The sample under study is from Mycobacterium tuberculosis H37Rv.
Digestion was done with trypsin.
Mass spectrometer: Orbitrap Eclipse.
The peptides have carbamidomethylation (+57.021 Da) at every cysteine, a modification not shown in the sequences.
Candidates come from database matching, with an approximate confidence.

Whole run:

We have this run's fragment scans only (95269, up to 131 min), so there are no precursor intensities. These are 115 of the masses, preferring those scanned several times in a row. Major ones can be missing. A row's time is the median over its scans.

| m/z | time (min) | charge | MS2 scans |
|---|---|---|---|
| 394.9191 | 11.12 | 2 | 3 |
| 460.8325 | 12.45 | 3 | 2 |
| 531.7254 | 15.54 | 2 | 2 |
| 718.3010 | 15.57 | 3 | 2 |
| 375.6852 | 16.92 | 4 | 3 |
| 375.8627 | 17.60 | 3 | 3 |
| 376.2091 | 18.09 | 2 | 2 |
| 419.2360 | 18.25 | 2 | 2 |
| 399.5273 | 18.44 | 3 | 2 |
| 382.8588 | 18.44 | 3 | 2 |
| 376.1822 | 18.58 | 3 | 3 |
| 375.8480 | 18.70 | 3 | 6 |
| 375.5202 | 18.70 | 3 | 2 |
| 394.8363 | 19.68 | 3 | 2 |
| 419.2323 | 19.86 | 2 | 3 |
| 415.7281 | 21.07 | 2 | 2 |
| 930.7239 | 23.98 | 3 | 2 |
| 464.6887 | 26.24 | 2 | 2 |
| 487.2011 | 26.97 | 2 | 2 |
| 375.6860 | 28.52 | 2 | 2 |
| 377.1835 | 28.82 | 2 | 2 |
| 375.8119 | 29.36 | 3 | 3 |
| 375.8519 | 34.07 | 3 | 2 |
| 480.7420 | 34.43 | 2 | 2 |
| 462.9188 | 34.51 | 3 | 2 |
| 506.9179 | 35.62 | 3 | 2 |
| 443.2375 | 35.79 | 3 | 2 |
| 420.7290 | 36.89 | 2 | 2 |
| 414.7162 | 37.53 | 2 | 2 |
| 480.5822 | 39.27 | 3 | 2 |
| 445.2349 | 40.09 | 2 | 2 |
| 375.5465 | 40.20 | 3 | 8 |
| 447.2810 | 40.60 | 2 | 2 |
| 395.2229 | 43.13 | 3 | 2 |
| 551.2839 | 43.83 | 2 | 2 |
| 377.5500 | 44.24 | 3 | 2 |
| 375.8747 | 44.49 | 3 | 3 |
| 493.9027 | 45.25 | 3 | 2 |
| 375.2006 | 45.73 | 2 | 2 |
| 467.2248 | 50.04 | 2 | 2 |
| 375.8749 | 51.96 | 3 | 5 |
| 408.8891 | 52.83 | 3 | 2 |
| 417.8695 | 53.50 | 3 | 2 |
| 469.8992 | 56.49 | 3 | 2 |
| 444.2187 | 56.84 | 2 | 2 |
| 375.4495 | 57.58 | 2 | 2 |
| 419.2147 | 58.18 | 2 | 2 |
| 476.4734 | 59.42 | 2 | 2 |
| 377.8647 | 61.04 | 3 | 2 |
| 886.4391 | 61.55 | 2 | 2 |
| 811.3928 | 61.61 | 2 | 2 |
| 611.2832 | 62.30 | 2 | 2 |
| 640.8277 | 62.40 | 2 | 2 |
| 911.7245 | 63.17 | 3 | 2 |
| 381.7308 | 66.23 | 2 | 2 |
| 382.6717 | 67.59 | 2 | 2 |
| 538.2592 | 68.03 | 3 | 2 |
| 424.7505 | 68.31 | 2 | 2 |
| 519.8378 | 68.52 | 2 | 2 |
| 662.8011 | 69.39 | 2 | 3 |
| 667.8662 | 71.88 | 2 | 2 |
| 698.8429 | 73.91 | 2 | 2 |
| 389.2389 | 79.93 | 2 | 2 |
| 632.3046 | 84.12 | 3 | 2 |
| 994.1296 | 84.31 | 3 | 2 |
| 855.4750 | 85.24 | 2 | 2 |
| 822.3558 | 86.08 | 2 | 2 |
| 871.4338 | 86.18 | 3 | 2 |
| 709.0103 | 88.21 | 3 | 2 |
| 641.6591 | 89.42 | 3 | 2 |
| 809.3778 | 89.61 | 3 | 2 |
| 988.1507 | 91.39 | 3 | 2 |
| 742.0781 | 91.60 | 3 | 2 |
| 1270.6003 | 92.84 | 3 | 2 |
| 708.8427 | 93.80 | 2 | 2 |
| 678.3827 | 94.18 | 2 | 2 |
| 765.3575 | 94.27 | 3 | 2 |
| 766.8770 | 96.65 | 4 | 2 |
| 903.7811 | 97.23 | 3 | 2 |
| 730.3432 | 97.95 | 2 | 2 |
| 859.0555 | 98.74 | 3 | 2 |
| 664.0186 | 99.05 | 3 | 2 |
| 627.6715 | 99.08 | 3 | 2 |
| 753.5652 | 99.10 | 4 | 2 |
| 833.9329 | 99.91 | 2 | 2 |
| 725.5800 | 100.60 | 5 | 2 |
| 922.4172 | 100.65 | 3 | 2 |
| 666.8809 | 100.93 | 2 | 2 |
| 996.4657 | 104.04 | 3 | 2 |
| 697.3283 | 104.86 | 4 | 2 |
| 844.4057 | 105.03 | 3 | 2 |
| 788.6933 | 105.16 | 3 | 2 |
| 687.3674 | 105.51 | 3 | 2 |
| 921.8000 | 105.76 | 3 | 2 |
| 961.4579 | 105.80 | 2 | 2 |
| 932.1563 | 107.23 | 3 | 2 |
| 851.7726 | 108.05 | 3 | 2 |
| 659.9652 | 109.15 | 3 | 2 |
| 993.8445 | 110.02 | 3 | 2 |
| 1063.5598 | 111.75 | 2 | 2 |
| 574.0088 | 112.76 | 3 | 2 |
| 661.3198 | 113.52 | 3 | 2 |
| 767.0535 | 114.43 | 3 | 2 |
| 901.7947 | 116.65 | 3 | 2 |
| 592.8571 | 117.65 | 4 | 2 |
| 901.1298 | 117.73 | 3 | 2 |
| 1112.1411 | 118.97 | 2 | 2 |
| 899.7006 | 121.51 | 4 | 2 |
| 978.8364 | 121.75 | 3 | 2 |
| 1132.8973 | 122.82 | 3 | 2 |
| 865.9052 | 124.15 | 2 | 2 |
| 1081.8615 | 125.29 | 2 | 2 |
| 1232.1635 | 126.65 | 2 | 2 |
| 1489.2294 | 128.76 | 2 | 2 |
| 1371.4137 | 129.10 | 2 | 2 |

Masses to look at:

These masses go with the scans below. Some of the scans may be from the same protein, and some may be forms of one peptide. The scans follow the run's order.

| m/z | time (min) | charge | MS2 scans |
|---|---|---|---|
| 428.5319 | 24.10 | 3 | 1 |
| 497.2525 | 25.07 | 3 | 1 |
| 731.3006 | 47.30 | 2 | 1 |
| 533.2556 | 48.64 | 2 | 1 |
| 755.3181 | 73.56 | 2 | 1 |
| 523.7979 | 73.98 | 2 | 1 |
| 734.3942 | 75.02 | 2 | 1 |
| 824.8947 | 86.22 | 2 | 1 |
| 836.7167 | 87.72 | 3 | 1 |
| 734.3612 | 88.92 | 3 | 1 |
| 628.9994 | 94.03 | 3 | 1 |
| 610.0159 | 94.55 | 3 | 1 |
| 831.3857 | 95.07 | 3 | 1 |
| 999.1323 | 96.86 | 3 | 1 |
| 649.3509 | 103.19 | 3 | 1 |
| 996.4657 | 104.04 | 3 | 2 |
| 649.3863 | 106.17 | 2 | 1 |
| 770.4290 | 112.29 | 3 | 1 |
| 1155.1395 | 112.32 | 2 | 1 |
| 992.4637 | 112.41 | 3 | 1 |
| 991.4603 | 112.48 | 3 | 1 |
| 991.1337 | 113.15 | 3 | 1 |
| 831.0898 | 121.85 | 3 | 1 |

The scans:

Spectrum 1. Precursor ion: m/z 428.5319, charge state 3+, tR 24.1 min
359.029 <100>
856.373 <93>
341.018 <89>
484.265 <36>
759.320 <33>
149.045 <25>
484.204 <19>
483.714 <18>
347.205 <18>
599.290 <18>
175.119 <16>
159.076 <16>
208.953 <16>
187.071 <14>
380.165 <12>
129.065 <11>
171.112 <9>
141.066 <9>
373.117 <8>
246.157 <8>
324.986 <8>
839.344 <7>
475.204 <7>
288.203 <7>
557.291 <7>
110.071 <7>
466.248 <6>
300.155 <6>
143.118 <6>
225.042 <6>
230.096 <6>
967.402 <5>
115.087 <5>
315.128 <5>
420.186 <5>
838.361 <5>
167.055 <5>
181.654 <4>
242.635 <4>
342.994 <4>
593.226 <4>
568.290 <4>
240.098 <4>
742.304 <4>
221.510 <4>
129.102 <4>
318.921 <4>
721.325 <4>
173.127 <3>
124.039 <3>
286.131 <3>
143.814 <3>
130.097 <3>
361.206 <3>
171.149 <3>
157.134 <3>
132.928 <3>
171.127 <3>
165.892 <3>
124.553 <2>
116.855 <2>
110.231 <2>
Peptide: LGEQPCDHTAR
Estimated probability: 0.99
Peak assignments:
110.071  H immonium
143.118  a2
159.076  internal GE-CO
171.112  b2
175.119  y1
187.071  internal GE
242.635  y4 2+
246.157  y2
300.155  b3
315.128  internal GEQ
347.205  y3
373.117  internal PCD
380.165  y6 2+
466.248  y4-H2O
483.714  y8-H2O 2+
484.204  y8-NH3 2+
484.265  y4
599.290  y5
759.320  y6
838.361  y7-H2O
839.344  y7-NH3
856.373  y7
967.402  y8-NH3

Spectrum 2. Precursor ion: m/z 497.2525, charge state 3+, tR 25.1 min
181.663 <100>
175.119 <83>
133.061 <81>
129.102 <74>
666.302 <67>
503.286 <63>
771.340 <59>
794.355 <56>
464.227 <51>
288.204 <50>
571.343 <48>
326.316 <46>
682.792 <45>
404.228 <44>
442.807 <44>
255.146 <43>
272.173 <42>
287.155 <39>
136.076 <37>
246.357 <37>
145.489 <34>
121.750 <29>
Peptide: unassigned

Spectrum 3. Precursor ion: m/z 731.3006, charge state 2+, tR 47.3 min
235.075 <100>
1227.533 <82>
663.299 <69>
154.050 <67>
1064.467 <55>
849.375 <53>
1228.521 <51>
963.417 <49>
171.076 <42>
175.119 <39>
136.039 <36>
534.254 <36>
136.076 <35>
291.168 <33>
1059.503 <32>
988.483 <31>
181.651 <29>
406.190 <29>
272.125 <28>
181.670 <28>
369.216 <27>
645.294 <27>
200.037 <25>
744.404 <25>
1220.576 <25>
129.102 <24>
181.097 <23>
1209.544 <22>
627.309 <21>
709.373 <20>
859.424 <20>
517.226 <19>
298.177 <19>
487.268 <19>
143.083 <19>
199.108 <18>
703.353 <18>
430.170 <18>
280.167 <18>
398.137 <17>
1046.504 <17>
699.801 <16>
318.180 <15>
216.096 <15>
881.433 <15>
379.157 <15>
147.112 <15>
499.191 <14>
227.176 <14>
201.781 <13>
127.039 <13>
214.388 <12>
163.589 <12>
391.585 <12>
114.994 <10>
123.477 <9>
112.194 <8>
Peptide: SM(+15.99)YTNWEQDGSK
Estimated probability: 0.99
Peak assignments:
129.102  y1-H2O
136.076  Y immonium
147.112  y1
171.076  b2-CH4SO
216.096  internal TN
235.075  b2
291.168  y3
398.137  b3
406.190  y4
430.170  internal NWE
499.191  b4
517.226  y5-NH3
534.254  y5
645.294  y6-H2O
663.299  y6
849.375  y7
963.417  y8
1064.467  y9
1227.533  y10

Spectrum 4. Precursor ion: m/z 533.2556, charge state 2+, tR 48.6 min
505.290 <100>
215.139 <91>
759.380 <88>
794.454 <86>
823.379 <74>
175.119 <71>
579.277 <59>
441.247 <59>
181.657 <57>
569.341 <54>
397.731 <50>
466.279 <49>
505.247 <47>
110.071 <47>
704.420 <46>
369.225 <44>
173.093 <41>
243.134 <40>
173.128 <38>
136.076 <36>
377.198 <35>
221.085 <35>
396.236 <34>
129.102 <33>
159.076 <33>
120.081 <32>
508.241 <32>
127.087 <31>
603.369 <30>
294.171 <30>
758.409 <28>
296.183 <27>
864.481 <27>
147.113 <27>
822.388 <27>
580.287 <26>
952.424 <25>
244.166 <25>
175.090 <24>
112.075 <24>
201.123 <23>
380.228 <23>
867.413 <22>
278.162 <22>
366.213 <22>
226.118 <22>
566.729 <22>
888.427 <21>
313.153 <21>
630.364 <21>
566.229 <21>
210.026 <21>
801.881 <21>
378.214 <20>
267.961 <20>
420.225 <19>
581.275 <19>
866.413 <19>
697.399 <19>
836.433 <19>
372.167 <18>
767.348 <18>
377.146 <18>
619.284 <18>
Peptide: LEGFNPGGM(+15.99)K
Estimated probability: 0.99
Peak assignments:
120.081  F immonium
129.102  y1-H2O
147.113  y1
215.139  a2
243.134  b2
441.247  y5-CH4SO
505.247  y5
619.284  y6
759.380  y8-CH4SO
823.379  y8
888.427  y9-CH4SO
952.424  y9
Likely interfering peptide: AYHAM(+15.99)SSTHEANTMAMMAR (4+, m/z 532.48): y1 175.119, b3 372.167, y3 377.198, y4 508.241, y5 579.277

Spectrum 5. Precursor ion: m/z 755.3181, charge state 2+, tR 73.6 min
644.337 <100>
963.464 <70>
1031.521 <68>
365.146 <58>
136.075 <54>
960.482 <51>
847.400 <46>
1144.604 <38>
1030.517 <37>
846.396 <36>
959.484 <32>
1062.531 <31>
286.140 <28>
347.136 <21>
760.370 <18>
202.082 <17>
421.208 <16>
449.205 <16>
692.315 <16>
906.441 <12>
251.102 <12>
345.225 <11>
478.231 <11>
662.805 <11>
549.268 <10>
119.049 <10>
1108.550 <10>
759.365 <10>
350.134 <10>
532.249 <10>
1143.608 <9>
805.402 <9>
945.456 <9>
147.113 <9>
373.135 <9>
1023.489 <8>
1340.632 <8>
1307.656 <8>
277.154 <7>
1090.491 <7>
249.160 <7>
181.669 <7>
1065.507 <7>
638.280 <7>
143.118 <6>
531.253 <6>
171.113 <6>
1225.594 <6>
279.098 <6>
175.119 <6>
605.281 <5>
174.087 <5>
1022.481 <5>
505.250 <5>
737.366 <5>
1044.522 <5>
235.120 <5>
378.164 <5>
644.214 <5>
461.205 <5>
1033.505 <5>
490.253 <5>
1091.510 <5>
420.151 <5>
Peptide: no peptide assigned
Several fragments fit a peptide of similar m/z: VADYVGTLSDDVEK (2+, m/z 755.87): y1 147.113, b2 171.113, b3 286.140, b4 449.205, y4 490.253, y5 605.281, y8 906.441, y9 963.464, y10 1062.531, y11 1225.594

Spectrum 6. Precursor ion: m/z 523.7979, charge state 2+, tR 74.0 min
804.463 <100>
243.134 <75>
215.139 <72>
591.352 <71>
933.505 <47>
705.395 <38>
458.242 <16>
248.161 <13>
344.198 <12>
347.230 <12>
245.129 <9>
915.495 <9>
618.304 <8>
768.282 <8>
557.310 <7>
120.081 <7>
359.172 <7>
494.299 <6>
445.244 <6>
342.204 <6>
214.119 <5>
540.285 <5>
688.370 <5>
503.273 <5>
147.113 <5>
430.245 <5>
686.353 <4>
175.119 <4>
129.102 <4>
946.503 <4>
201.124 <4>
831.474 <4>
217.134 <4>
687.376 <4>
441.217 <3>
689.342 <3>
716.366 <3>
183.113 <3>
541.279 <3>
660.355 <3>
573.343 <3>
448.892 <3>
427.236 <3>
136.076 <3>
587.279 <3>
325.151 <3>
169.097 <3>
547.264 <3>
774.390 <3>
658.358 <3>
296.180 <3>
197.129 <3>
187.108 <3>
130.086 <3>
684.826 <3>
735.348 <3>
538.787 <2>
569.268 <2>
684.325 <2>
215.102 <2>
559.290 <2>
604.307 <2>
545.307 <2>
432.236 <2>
Peptide: IEVNPFVTK
Estimated probability: 0.99
Peak assignments:
120.081  F immonium
129.102  y1-H2O
130.086  y1-NH3
147.113  y1
183.113  internal VT-H2O
201.124  internal VT
214.119  internal VN
215.139  a2
217.134  internal PF-CO
243.134  b2
245.129  internal PF
248.161  y2
296.180  y5 2+
342.204  b3
344.198  y6-H2O 2+
347.230  y3
359.172  internal NPF
445.244  internal PFVT
458.242  internal VNPF
494.299  y4
573.343  y5-H2O
591.352  y5
688.370  y6-NH3
705.395  y6
804.463  y7
915.495  y8-H2O
933.505  y8

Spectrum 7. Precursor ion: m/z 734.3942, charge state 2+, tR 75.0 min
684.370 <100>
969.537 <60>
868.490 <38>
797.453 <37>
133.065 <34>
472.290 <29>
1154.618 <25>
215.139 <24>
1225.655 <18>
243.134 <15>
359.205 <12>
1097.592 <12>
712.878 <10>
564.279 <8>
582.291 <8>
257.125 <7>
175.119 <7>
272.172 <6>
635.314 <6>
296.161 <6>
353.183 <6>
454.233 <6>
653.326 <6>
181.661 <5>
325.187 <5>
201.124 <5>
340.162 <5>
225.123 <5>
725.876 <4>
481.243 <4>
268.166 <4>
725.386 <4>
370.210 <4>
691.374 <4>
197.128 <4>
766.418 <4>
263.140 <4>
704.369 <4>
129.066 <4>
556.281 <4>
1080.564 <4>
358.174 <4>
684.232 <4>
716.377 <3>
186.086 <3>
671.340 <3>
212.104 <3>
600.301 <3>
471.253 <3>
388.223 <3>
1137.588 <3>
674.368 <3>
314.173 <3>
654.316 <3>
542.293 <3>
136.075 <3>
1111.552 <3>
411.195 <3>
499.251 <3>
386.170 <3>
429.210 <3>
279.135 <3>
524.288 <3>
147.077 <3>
Peptide: ELAGQTALPDISPR
Estimated probability: 0.99
Peak assignments:
129.066  internal AG
175.119  y1
186.086  internal GQ
201.124  internal IS
215.139  a2
225.123  b2-H2O
243.134  b2
257.125  internal AGQ
272.172  y2
296.161  b3-H2O
314.173  b3
353.183  b4-H2O
358.174  internal AGQT
359.205  y3
370.210  internal LAGQ
471.253  a5
472.290  y4
481.243  b5-H2O
499.251  b5
582.291  b6-H2O
600.301  b6
653.326  b7-H2O
654.316  b7-NH3
671.340  b7
684.370  y6
725.386  precursor-H2O 2+
725.876  precursor-NH3 2+
766.418  b8-H2O
797.453  y7
868.490  y8
969.537  y9
1080.564  y10-NH3
1097.592  y10
1137.588  y11-NH3
1154.618  y11
1225.655  y12

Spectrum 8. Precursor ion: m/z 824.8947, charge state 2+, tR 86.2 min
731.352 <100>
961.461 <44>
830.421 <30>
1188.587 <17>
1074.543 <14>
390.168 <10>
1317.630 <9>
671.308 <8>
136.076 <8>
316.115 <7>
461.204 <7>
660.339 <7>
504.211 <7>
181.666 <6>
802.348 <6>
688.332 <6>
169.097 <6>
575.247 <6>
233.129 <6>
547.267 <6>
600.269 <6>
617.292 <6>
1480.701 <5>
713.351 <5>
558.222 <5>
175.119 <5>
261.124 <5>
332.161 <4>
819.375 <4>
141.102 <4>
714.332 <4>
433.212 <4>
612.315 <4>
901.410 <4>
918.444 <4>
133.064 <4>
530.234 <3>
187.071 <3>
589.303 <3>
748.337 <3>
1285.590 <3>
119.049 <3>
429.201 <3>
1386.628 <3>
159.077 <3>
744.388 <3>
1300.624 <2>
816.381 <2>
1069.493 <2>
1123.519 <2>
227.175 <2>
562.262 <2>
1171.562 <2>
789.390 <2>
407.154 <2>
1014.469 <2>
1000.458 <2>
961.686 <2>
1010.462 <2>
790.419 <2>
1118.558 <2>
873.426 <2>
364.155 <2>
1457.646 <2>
Peptide: APYENLMVPSPSMGR
Estimated probability: 0.99
Peak assignments:
136.076  Y immonium
141.102  a2
169.097  b2
175.119  y1
233.129  internal PY-CO
261.124  internal PY
332.161  b3
390.168  internal PYE
433.212  a4
461.204  b4
504.211  internal PYEN
547.267  y5
558.222  b5-NH3
575.247  b5
617.292  internal PYENL
660.339  a6
671.308  b6-NH3
688.332  b6
714.332  y7-NH3
731.352  y7
748.337  internal PYENLM
802.348  b7-NH3
816.381  precursor-NH3 2+
819.375  b7
830.421  y8
901.410  b8-NH3
918.444  b8
961.461  y9
1074.543  y10
1171.562  y11-NH3
1188.587  y11
1317.630  y12
1457.646  b14-NH3
1480.701  y13

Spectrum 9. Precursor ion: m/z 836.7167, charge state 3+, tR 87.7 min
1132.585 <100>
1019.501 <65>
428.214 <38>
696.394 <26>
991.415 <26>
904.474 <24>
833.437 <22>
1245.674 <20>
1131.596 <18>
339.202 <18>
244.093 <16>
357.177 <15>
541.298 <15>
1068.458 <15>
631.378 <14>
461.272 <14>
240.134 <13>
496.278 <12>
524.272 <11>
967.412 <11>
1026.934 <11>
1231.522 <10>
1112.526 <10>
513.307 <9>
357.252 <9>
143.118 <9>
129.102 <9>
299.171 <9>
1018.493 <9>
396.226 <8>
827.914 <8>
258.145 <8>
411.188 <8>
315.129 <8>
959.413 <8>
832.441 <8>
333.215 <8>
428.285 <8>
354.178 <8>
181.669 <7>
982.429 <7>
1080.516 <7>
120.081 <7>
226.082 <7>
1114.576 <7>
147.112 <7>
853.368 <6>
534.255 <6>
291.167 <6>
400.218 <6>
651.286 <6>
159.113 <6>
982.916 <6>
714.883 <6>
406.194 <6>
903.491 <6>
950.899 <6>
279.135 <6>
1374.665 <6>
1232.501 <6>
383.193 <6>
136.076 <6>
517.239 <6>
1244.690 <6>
Peptide: GISVVAPAGGAYSM(+15.99)YTNW(+3.99)EQDGSK
Estimated probability: 0.40
Peak assignments:
129.102  y1-H2O
136.076  Y immonium
143.118  a2
147.112  y1
240.134  b3-H2O
258.145  b3
291.167  y3
339.202  b4-H2O
354.178  internal PAGGA
406.194  y4
517.239  internal PAGGAY
534.255  y5
853.368  y7
959.413  y18-CH4SO 2+
967.412  y8
991.415  y18 2+
1026.934  y19 2+
1068.458  y9
1231.522  y10

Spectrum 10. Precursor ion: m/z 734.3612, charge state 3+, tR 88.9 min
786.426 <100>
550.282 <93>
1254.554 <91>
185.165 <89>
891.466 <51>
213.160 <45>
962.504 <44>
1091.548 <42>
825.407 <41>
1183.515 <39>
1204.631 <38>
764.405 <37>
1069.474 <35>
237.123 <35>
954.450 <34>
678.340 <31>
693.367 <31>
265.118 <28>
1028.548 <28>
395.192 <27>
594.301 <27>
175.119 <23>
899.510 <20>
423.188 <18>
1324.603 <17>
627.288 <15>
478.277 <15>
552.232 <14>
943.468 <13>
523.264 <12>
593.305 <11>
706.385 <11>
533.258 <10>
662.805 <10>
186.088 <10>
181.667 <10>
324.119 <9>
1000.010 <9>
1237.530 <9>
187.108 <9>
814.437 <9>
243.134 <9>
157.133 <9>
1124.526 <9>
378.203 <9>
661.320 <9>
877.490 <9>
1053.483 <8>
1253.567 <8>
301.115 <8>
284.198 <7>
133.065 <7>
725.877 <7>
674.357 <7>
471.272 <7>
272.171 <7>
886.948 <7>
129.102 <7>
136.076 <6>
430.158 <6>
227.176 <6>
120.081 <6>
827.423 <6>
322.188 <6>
Peptide: ALESIHGTDEAEALAVANAYR
Estimated probability: 0.90
Peak assignments:
136.076  Y immonium
157.133  a2
175.119  y1
523.264  y4
594.301  y5
627.288  b12 2+
662.805  b13 2+
693.367  y6
764.405  y7
877.490  y8
1053.483  b10
1124.526  b11
1253.567  b12
1324.603  b13

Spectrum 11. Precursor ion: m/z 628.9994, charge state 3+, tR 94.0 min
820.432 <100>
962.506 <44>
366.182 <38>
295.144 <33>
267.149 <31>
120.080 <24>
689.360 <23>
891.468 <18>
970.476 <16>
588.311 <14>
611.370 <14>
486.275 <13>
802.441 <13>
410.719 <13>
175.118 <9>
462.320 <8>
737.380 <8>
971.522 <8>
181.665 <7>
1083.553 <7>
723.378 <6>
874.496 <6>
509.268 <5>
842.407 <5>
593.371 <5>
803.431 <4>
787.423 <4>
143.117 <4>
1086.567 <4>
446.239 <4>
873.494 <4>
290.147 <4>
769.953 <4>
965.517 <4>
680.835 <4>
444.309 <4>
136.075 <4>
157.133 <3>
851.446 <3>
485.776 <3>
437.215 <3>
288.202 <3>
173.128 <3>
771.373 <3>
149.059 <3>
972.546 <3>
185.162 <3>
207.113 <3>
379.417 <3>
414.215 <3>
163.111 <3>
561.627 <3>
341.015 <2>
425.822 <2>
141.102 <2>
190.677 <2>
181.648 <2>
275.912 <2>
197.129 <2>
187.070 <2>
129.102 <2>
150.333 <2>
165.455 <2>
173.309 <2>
Peptide: YLHELDAQLLTGQIDR
Estimated probability: 0.99
Peak assignments:
136.075  Y immonium
175.118  y1
290.147  y2
414.215  b3
588.311  y5
689.360  y6
771.373  b6
802.441  y7
842.407  b7
970.476  b8
1083.553  b9

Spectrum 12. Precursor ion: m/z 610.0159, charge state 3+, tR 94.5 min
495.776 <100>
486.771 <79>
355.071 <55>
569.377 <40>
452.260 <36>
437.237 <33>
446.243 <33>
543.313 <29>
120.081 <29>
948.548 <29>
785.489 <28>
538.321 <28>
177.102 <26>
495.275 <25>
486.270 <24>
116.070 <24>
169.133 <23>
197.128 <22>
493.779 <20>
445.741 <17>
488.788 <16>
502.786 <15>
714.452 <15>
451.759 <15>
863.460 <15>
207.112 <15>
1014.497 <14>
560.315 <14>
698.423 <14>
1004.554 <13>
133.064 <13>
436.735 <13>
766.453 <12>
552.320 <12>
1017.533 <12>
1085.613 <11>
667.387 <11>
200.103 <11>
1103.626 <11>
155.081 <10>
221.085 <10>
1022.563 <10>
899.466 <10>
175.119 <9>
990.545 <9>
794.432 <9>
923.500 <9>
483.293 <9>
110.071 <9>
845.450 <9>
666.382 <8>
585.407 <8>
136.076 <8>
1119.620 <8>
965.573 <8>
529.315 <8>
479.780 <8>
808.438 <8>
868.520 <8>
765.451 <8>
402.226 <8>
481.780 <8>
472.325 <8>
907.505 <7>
Peptide: HPVTLVTDPGLEPIIAR
Estimated probability: 0.90
Peak assignments:
110.071  H immonium
175.119  y1
472.325  y4
483.293  y9 2+
569.377  y5
698.423  y6
845.450  b8-H2O
863.460  b8
868.520  y8
948.548  y9-NH3
965.573  y9
1017.533  b10

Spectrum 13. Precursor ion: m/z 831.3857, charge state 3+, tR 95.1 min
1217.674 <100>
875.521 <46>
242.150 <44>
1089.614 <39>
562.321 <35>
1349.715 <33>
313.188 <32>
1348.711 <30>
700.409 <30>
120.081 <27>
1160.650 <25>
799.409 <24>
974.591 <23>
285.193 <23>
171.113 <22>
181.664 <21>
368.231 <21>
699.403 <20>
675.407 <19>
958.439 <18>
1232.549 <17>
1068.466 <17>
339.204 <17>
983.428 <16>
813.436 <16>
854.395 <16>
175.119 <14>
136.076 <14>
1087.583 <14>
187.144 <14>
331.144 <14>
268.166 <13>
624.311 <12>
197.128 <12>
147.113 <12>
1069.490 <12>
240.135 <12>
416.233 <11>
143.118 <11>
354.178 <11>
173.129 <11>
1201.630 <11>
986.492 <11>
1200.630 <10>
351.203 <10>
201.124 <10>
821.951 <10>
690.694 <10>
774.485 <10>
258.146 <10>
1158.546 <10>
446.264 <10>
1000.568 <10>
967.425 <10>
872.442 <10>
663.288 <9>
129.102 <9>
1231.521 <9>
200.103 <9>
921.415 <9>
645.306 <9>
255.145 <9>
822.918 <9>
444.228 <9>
Peptide: GISVVAPAGGAYSMYTNW(+3.99)EQDGSK
Estimated probability: 0.40
Peak assignments:
129.102  y1-H2O
136.076  Y immonium
143.118  a2
147.113  y1
171.113  b2
240.135  b3-H2O
258.146  b3
339.204  b4-H2O
663.288  y6
967.425  y8
983.428  y18 2+
1068.466  y9
1231.521  y10

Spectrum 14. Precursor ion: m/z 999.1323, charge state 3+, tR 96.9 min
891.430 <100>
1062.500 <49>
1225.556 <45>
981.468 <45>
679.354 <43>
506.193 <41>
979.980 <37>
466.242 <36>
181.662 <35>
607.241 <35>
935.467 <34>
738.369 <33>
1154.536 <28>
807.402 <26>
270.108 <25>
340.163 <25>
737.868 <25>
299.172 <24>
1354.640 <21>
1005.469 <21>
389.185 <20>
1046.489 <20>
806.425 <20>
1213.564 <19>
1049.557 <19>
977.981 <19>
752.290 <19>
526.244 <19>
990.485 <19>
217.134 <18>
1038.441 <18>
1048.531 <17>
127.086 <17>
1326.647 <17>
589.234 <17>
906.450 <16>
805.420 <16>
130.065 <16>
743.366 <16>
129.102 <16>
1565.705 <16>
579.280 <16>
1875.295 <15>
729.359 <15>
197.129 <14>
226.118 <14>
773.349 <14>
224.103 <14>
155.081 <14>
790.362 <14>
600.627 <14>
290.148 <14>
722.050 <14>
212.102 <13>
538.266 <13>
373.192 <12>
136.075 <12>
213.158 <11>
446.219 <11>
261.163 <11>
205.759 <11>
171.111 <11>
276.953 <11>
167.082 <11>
Peptide: VAQLMAEYPGAWNPNQYGNPDNVGAYR
Estimated probability: 0.90
Peak assignments:
136.075  Y immonium
171.111  b2
226.118  internal PGA
299.172  b3
340.163  internal PNQ
373.192  internal QLM
389.185  y7-NH3 2+
446.219  y8 2+
466.242  y4
526.244  internal PGAWN
679.354  y6
743.366  b7
891.430  y8
906.450  b8
1005.469  y9
1062.500  y10
1225.556  y11

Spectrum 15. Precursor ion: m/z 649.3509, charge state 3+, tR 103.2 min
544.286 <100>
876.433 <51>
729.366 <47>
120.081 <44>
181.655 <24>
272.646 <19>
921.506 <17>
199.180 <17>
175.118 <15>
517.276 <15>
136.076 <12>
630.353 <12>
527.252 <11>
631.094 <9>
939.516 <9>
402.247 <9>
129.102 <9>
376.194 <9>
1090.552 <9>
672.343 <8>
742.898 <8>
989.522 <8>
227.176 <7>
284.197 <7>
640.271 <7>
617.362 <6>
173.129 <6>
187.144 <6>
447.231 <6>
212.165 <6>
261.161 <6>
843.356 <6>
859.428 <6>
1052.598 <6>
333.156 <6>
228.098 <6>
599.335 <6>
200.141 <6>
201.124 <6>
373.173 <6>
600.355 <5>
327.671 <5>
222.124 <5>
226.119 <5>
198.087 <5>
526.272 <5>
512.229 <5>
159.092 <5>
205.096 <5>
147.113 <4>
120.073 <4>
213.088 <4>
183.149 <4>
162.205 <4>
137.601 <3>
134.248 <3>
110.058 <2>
Peptide: LIGVDTIGSTIFGQPASNR
Estimated probability: 0.99
Peak assignments:
120.081  F immonium
175.118  y1
199.180  a2
205.096  internal FG
226.119  internal QP
227.176  b2
261.161  internal IF
272.646  y5 2+
284.197  b3
327.671  y6-H2O 2+
333.156  internal FGQ
373.173  internal GVDT
376.194  y3
447.231  y4
526.272  y5-H2O
527.252  y5-NH3
544.286  y5
599.335  b6
672.343  y6
729.366  y7
876.433  y8
939.516  b10-H2O
989.522  y9
1052.598  b11-H2O
1090.552  y10

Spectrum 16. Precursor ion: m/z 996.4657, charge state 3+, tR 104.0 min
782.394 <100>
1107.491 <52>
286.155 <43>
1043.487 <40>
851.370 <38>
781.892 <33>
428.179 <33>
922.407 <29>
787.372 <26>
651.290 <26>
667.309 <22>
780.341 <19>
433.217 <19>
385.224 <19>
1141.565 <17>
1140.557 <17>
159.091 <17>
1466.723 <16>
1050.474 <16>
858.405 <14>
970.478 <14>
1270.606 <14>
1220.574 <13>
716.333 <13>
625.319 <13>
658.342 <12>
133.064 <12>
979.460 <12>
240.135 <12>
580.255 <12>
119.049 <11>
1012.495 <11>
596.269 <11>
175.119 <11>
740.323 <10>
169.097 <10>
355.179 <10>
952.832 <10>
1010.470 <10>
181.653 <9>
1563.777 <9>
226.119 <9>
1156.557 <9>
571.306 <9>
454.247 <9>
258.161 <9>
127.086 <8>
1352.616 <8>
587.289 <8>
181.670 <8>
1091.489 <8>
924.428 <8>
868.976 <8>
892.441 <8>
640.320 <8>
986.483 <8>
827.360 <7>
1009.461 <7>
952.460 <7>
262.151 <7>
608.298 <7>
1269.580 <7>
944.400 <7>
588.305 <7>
Peptide: VWVWSPTNPGASDPAAMIGQAAEAM(+15.99)GNSR
Estimated probability: 0.99
Peak assignments:
159.091  W immonium
169.097  internal PA
175.119  y1
226.119  internal PGA
240.135  internal PAA
258.161  a2
262.151  y2
286.155  b2
385.224  b3
428.179  internal PGASD
433.217  y4
571.306  b4
580.255  y5
587.289  y6-CH4SO
640.320  b5-H2O
651.290  y6
658.342  b5
667.309  y13-H2O 2+
716.333  y7-CH4SO
780.341  y7
787.372  y8-CH4SO
851.370  y8
858.405  y9-CH4SO
922.407  y9
952.460  b8-H2O
970.478  b8
1009.461  y21 2+
1043.487  y11-CH4SO
1050.474  y10
1107.491  y11
1220.574  y12

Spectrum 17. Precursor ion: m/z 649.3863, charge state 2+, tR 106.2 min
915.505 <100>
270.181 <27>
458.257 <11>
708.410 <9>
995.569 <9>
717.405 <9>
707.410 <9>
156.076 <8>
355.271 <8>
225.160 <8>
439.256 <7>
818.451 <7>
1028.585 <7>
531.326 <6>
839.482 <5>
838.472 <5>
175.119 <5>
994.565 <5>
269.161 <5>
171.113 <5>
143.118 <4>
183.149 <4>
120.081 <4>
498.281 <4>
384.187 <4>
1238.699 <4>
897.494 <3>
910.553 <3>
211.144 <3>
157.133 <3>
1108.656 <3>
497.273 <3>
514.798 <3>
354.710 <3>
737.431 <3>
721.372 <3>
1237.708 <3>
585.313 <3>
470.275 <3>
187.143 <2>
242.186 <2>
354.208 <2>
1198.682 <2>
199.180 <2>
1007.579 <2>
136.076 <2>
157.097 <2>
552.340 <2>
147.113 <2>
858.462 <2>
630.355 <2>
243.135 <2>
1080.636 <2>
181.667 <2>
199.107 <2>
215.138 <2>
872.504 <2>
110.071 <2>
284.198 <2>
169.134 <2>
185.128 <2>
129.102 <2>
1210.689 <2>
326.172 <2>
Peptide: VGLLPTWGLSVR
Estimated probability: 0.99
Peak assignments:
129.102  a2
143.118  internal GL-CO
157.097  b2
171.113  internal GL
175.119  y1
183.149  internal LP-CO
199.107  internal PT
211.144  internal LP
242.186  a3
270.181  b3
284.198  internal GLL
458.257  y8 2+
514.798  y9 2+
531.326  y5
717.405  y6
818.451  y7
897.494  y8-H2O
915.505  y8
1028.585  y9
Likely interfering peptide: IAERPGLTVGLEPLLDLH (3+, m/z 648.37): y1 156.076, b2 185.128, y2 269.161, y3 384.187, b4 470.275, y4 497.273, y6 707.410, b7 737.431, b10 994.565

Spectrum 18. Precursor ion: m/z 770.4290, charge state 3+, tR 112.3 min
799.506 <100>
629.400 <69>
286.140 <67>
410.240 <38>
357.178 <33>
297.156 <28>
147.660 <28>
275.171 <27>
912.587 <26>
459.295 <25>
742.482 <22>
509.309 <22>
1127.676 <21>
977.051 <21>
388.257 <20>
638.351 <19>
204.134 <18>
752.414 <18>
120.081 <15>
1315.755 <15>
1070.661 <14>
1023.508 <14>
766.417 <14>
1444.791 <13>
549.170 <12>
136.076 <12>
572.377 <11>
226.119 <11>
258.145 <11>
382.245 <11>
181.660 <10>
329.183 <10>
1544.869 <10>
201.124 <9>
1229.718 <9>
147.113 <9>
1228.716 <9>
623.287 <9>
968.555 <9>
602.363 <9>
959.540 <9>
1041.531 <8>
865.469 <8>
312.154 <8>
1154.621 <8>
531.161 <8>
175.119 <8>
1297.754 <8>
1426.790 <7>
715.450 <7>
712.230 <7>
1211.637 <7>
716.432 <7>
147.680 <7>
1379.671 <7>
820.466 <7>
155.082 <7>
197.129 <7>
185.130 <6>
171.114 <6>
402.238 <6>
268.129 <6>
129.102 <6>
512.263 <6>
Peptide: GDIAPGAAIVESTGGTLGLGLALAGK
Estimated probability: 0.99
Peak assignments:
129.102  y1-H2O
147.113  y1
155.082  internal PG
171.114  internal LG
185.130  internal IA
204.134  y2
226.119  internal APG
258.145  a3
268.129  b3-H2O
275.171  y3
286.140  b3
297.156  internal APGA
329.183  a4
357.178  b4
388.257  y4
410.240  internal PGAAI
459.295  y5
509.309  internal PGAAIV
572.377  y6
629.400  y7
742.482  y8
766.417  b9
799.506  y9
820.466  y18-NH3 2+
865.469  b10
912.587  y10
968.555  y22-NH3 2+
977.051  y22 2+
1070.661  y12
1127.676  y13
1228.716  y14
1229.718  y14 13C
1297.754  y15-H2O
1315.755  y15
1379.671  b16-H2O
1426.790  y16-H2O
1444.791  y16

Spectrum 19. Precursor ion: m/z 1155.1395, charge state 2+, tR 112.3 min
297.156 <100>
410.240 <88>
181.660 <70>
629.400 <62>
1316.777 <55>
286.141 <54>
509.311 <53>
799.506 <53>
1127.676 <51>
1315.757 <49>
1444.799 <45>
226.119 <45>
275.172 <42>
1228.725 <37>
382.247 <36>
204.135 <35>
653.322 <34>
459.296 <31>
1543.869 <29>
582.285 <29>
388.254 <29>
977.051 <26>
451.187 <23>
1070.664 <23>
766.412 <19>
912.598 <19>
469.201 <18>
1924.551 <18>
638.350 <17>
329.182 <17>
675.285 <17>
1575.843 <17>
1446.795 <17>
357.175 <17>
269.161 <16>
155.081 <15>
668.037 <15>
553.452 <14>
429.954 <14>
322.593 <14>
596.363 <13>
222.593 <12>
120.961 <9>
Same neutral mass as scan 18, in a different charge state and at about the same time. Recurring here: that scan's y9, y10, y12, y13, y14, y15, y16 and y22 2+.
Peptide: GDIAPGAAIVESTGGTLGLGLALAGK
Estimated probability: 0.99
Peak assignments:
155.081  internal PG
204.135  y2
226.119  internal APG
275.172  y3
286.141  b3
297.156  internal APGA
329.182  a4
357.175  b4
388.254  y4
410.240  internal PGAAI
459.296  y5
509.311  internal PGAAIV
582.285  b7
629.400  y7
653.322  b8
766.412  b9
799.506  y9
912.598  y10
977.051  y22 2+
1070.664  y12
1127.676  y13
1228.725  y14
1315.757  y15
1444.799  y16
1543.869  y17

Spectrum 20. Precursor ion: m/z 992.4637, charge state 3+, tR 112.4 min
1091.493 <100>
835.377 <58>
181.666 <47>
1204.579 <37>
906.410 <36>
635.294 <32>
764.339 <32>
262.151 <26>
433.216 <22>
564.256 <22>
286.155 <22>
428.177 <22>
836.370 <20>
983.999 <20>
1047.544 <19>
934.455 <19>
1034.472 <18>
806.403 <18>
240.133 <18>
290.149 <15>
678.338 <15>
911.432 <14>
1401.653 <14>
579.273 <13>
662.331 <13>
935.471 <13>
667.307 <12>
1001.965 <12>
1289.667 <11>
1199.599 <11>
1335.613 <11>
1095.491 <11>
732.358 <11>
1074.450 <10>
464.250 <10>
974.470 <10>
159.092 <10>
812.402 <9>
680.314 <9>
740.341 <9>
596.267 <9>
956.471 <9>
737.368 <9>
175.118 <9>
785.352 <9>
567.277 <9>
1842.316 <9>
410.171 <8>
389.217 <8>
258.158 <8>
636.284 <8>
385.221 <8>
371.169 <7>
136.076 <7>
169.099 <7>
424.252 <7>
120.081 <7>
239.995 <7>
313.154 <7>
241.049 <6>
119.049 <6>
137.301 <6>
Peptide: VW(+3.99)VWSPTNPGASDPAAMIGQAAEAMGNSR
Estimated probability: 0.45
Other possibilities: VWVW(+3.99)SPTNPGASDPAAMIGQAAEAMGNSR [0.45]
Peak assignments for the first candidate:
159.092  W immonium
169.099  internal PA
175.118  y1
240.133  internal PAA
258.158  internal VW-CO
262.151  y2
286.155  internal VW
290.149  b2
313.154  internal PTN
371.169  internal WSP
389.217  b3
428.177  internal PGASD
433.216  y4
564.256  y5
635.294  y6
662.331  b5
764.339  y7
835.377  y8
836.370  y17-H2O 2+
906.410  y9
956.471  b8-H2O
974.470  b8
1034.472  y10
1074.450  y11-NH3
1091.493  y11
1199.599  b11
1204.579  y12
1335.613  y13
1401.653  b13

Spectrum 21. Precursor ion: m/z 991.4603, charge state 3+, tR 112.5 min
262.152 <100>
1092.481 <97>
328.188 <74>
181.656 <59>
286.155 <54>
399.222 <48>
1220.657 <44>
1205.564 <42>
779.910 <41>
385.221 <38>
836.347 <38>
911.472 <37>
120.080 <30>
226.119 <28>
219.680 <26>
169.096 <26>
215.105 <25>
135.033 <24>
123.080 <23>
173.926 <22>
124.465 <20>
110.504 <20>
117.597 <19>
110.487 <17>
Compared with scan 16, this peptide measures about 15.02 Da lighter. Recurring here: scan 16's b2, b3 and y2. Moved by the same mass: that scan's y8 to 836.347, y11 to 1092.481, y12 to 1205.564.
Peptide: VWVWSPTNPGASDPAAMIGQAAEAMGN(+0.98)SR
Estimated probability: 0.60
Peak assignments:
226.119  internal PGA
262.152  y2
286.155  b2
385.221  b3
836.347  y8
1092.481  y11
1205.564  y12

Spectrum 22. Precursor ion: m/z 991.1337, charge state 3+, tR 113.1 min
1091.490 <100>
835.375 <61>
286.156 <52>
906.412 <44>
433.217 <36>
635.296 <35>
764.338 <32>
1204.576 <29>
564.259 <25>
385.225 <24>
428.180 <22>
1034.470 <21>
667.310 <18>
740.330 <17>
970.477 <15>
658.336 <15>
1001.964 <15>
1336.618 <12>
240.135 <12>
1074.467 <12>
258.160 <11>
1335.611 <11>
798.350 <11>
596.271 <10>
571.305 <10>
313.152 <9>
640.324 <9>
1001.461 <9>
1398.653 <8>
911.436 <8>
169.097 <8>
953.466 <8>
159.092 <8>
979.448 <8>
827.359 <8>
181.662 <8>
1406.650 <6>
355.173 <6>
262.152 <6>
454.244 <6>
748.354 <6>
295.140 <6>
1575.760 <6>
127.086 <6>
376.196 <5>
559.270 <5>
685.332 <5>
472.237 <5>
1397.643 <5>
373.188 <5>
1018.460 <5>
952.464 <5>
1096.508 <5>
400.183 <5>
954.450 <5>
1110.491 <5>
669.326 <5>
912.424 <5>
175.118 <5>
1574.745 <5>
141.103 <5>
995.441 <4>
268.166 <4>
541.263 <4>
Against scan 16, this peptide measures about 16.00 Da lighter. Shared peaks include that scan's b2, b3, b4, b5, b8, y1, y2 and y4. Shifted by that mass: that scan's y5 to 564.259, y6 to 635.296, y7 to 764.338, y8 to 835.375, y9 to 906.412.
Peptide: VWVWSPTNPGASDPAAMIGQAAEAMGNSR
Estimated probability: 0.99
Peak assignments:
141.103  internal PA-CO
159.092  W immonium
169.097  internal PA
175.118  y1
240.135  internal PAA
258.160  a2
262.152  y2
286.156  b2
295.140  internal PTN-H2O
313.152  internal PTN
373.188  internal VWS
376.196  y3
385.225  b3
400.183  internal SPTN
428.180  internal PGASD
433.217  y4
472.237  internal WVW
559.270  internal WVWS
564.259  y5
571.305  b4
635.296  y6
640.324  b5-H2O
658.336  b5
764.338  y7
835.375  y8
906.412  y9
952.464  b8-H2O
970.477  b8
1001.461  y21 2+
1001.964  y21 2+ 13C
1034.470  y10
1074.467  y11-NH3
1091.490  y11
1204.576  y12
1335.611  y13
1336.618  y13 13C
1397.643  b13
1398.653  b13 13C
1406.650  y14
1574.745  y16
1575.760  y16 13C

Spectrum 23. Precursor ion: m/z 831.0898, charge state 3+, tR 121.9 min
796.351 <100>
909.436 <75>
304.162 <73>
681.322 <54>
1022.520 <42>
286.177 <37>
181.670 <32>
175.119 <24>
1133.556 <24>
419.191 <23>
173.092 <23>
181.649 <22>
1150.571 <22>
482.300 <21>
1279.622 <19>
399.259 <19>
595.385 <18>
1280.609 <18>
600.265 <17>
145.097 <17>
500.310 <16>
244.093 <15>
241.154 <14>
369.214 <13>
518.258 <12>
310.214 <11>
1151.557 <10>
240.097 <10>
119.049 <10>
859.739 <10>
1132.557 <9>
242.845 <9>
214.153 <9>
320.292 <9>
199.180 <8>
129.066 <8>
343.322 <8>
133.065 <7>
Peptide: TALLTIDQDQLEQLLDYVDER
Estimated probability: 0.99
Peak assignments:
145.097  a2
173.092  b2
175.119  y1
244.093  internal DQ
286.177  b3
304.162  y2
399.259  b4
419.191  y3
482.300  b5-H2O
500.310  b5
518.258  y4
595.385  b6-H2O
681.322  y5
796.351  y6
909.436  y7
1022.520  y8
1132.557  y9-H2O
1133.556  y9-NH3
1150.571  y9
1279.622  y10

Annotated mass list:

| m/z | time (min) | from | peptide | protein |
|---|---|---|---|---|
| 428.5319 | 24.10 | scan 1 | LGEQPCDHTAR | Rv2271 |
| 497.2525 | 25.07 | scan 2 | unassigned | - |
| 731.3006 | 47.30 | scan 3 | SM(+15.99)YTNWEQDGSK | mpt51 |
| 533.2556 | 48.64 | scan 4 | LEGFNPGGM(+15.99)K | cysK2 |
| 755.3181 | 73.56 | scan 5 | unassigned | - |
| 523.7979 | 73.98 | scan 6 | IEVNPFVTK | mtcA1 |
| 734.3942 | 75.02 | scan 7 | ELAGQTALPDISPR | echA16 |
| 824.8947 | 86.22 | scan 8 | APYENLMVPSPSMGR | mpt51 |
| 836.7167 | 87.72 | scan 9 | GISVVAPAGGAYSM(+15.99)YTNW(+3.99)EQDGSK (only a guess) | mpt51, if the peptide is right |
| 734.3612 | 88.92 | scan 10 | ALESIHGTDEAEALAVANAYR | mazE6 |
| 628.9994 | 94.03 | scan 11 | YLHELDAQLLTGQIDR | mazE6 |
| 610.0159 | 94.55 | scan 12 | HPVTLVTDPGLEPIIAR | cysK2 |
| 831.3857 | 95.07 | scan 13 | GISVVAPAGGAYSMYTNW(+3.99)EQDGSK (only a guess) | mpt51, if the peptide is right |
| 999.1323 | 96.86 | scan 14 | VAQLMAEYPGAWNPNQYGNPDNVGAYR | cysK2 |
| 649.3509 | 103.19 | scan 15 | LIGVDTIGSTIFGQPASNR | cysK2 |
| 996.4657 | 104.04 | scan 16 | VWVWSPTNPGASDPAAMIGQAAEAM(+15.99)GNSR | mpt51 |
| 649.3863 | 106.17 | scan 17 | VGLLPTWGLSVR | echA16 |
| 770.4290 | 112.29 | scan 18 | GDIAPGAAIVESTGGTLGLGLALAGK | cysK2 |
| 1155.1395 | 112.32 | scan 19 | GDIAPGAAIVESTGGTLGLGLALAGK | cysK2 |
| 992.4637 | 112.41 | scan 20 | VW(+3.99)VWSPTNPGASDPAAMIGQAAEAMGNSR (site uncertain) | mpt51 |
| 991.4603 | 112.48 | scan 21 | VWVWSPTNPGASDPAAMIGQAAEAMGN(+0.98)SR (uncertain) | mpt51, if the peptide is right |
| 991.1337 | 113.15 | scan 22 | VWVWSPTNPGASDPAAMIGQAAEAMGNSR | mpt51 |
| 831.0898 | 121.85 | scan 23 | TALLTIDQDQLEQLLDYVDER | Rv2271 |

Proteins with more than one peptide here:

- Scans 1 and 23: 2 peptides of Uncharacterized protein Rv2271 (Rv2271, P9WLF7). These scans cover residues 26-57 of its 99 residues.
- Scans 3, 8, 16, 20 and 22: 3 peptides of MPT51/MPB51 antigen (mpt51, P9WQN7). These scans cover residues 34-48, 103-114 and 226-254 of its 299 residues. Scans 9, 13 and 21 may belong here too.
- Scans 4, 12, 14, 15, 18 and 19: 5 peptides of S-sulfocysteine synthase (cysK2, Q79FV4). These scans cover residues 56-65, 80-105, 109-125, 154-180 and 222-240 of its 372 residues.
- Scans 7 and 17: 2 peptides of Probable enoyl-CoA hydratase EchA16 (Enoyl hydrase) (Unsaturated acyl-CoA hydratase) (Crotonase) (echA16, I6YEH6). These scans cover residues 69-82 and 127-138 of its 249 residues.
- Scans 10 and 11: 2 peptides of Antitoxin MazE6 (mazE6, P9WJ87). These scans cover residues 37-73 of its 82 residues.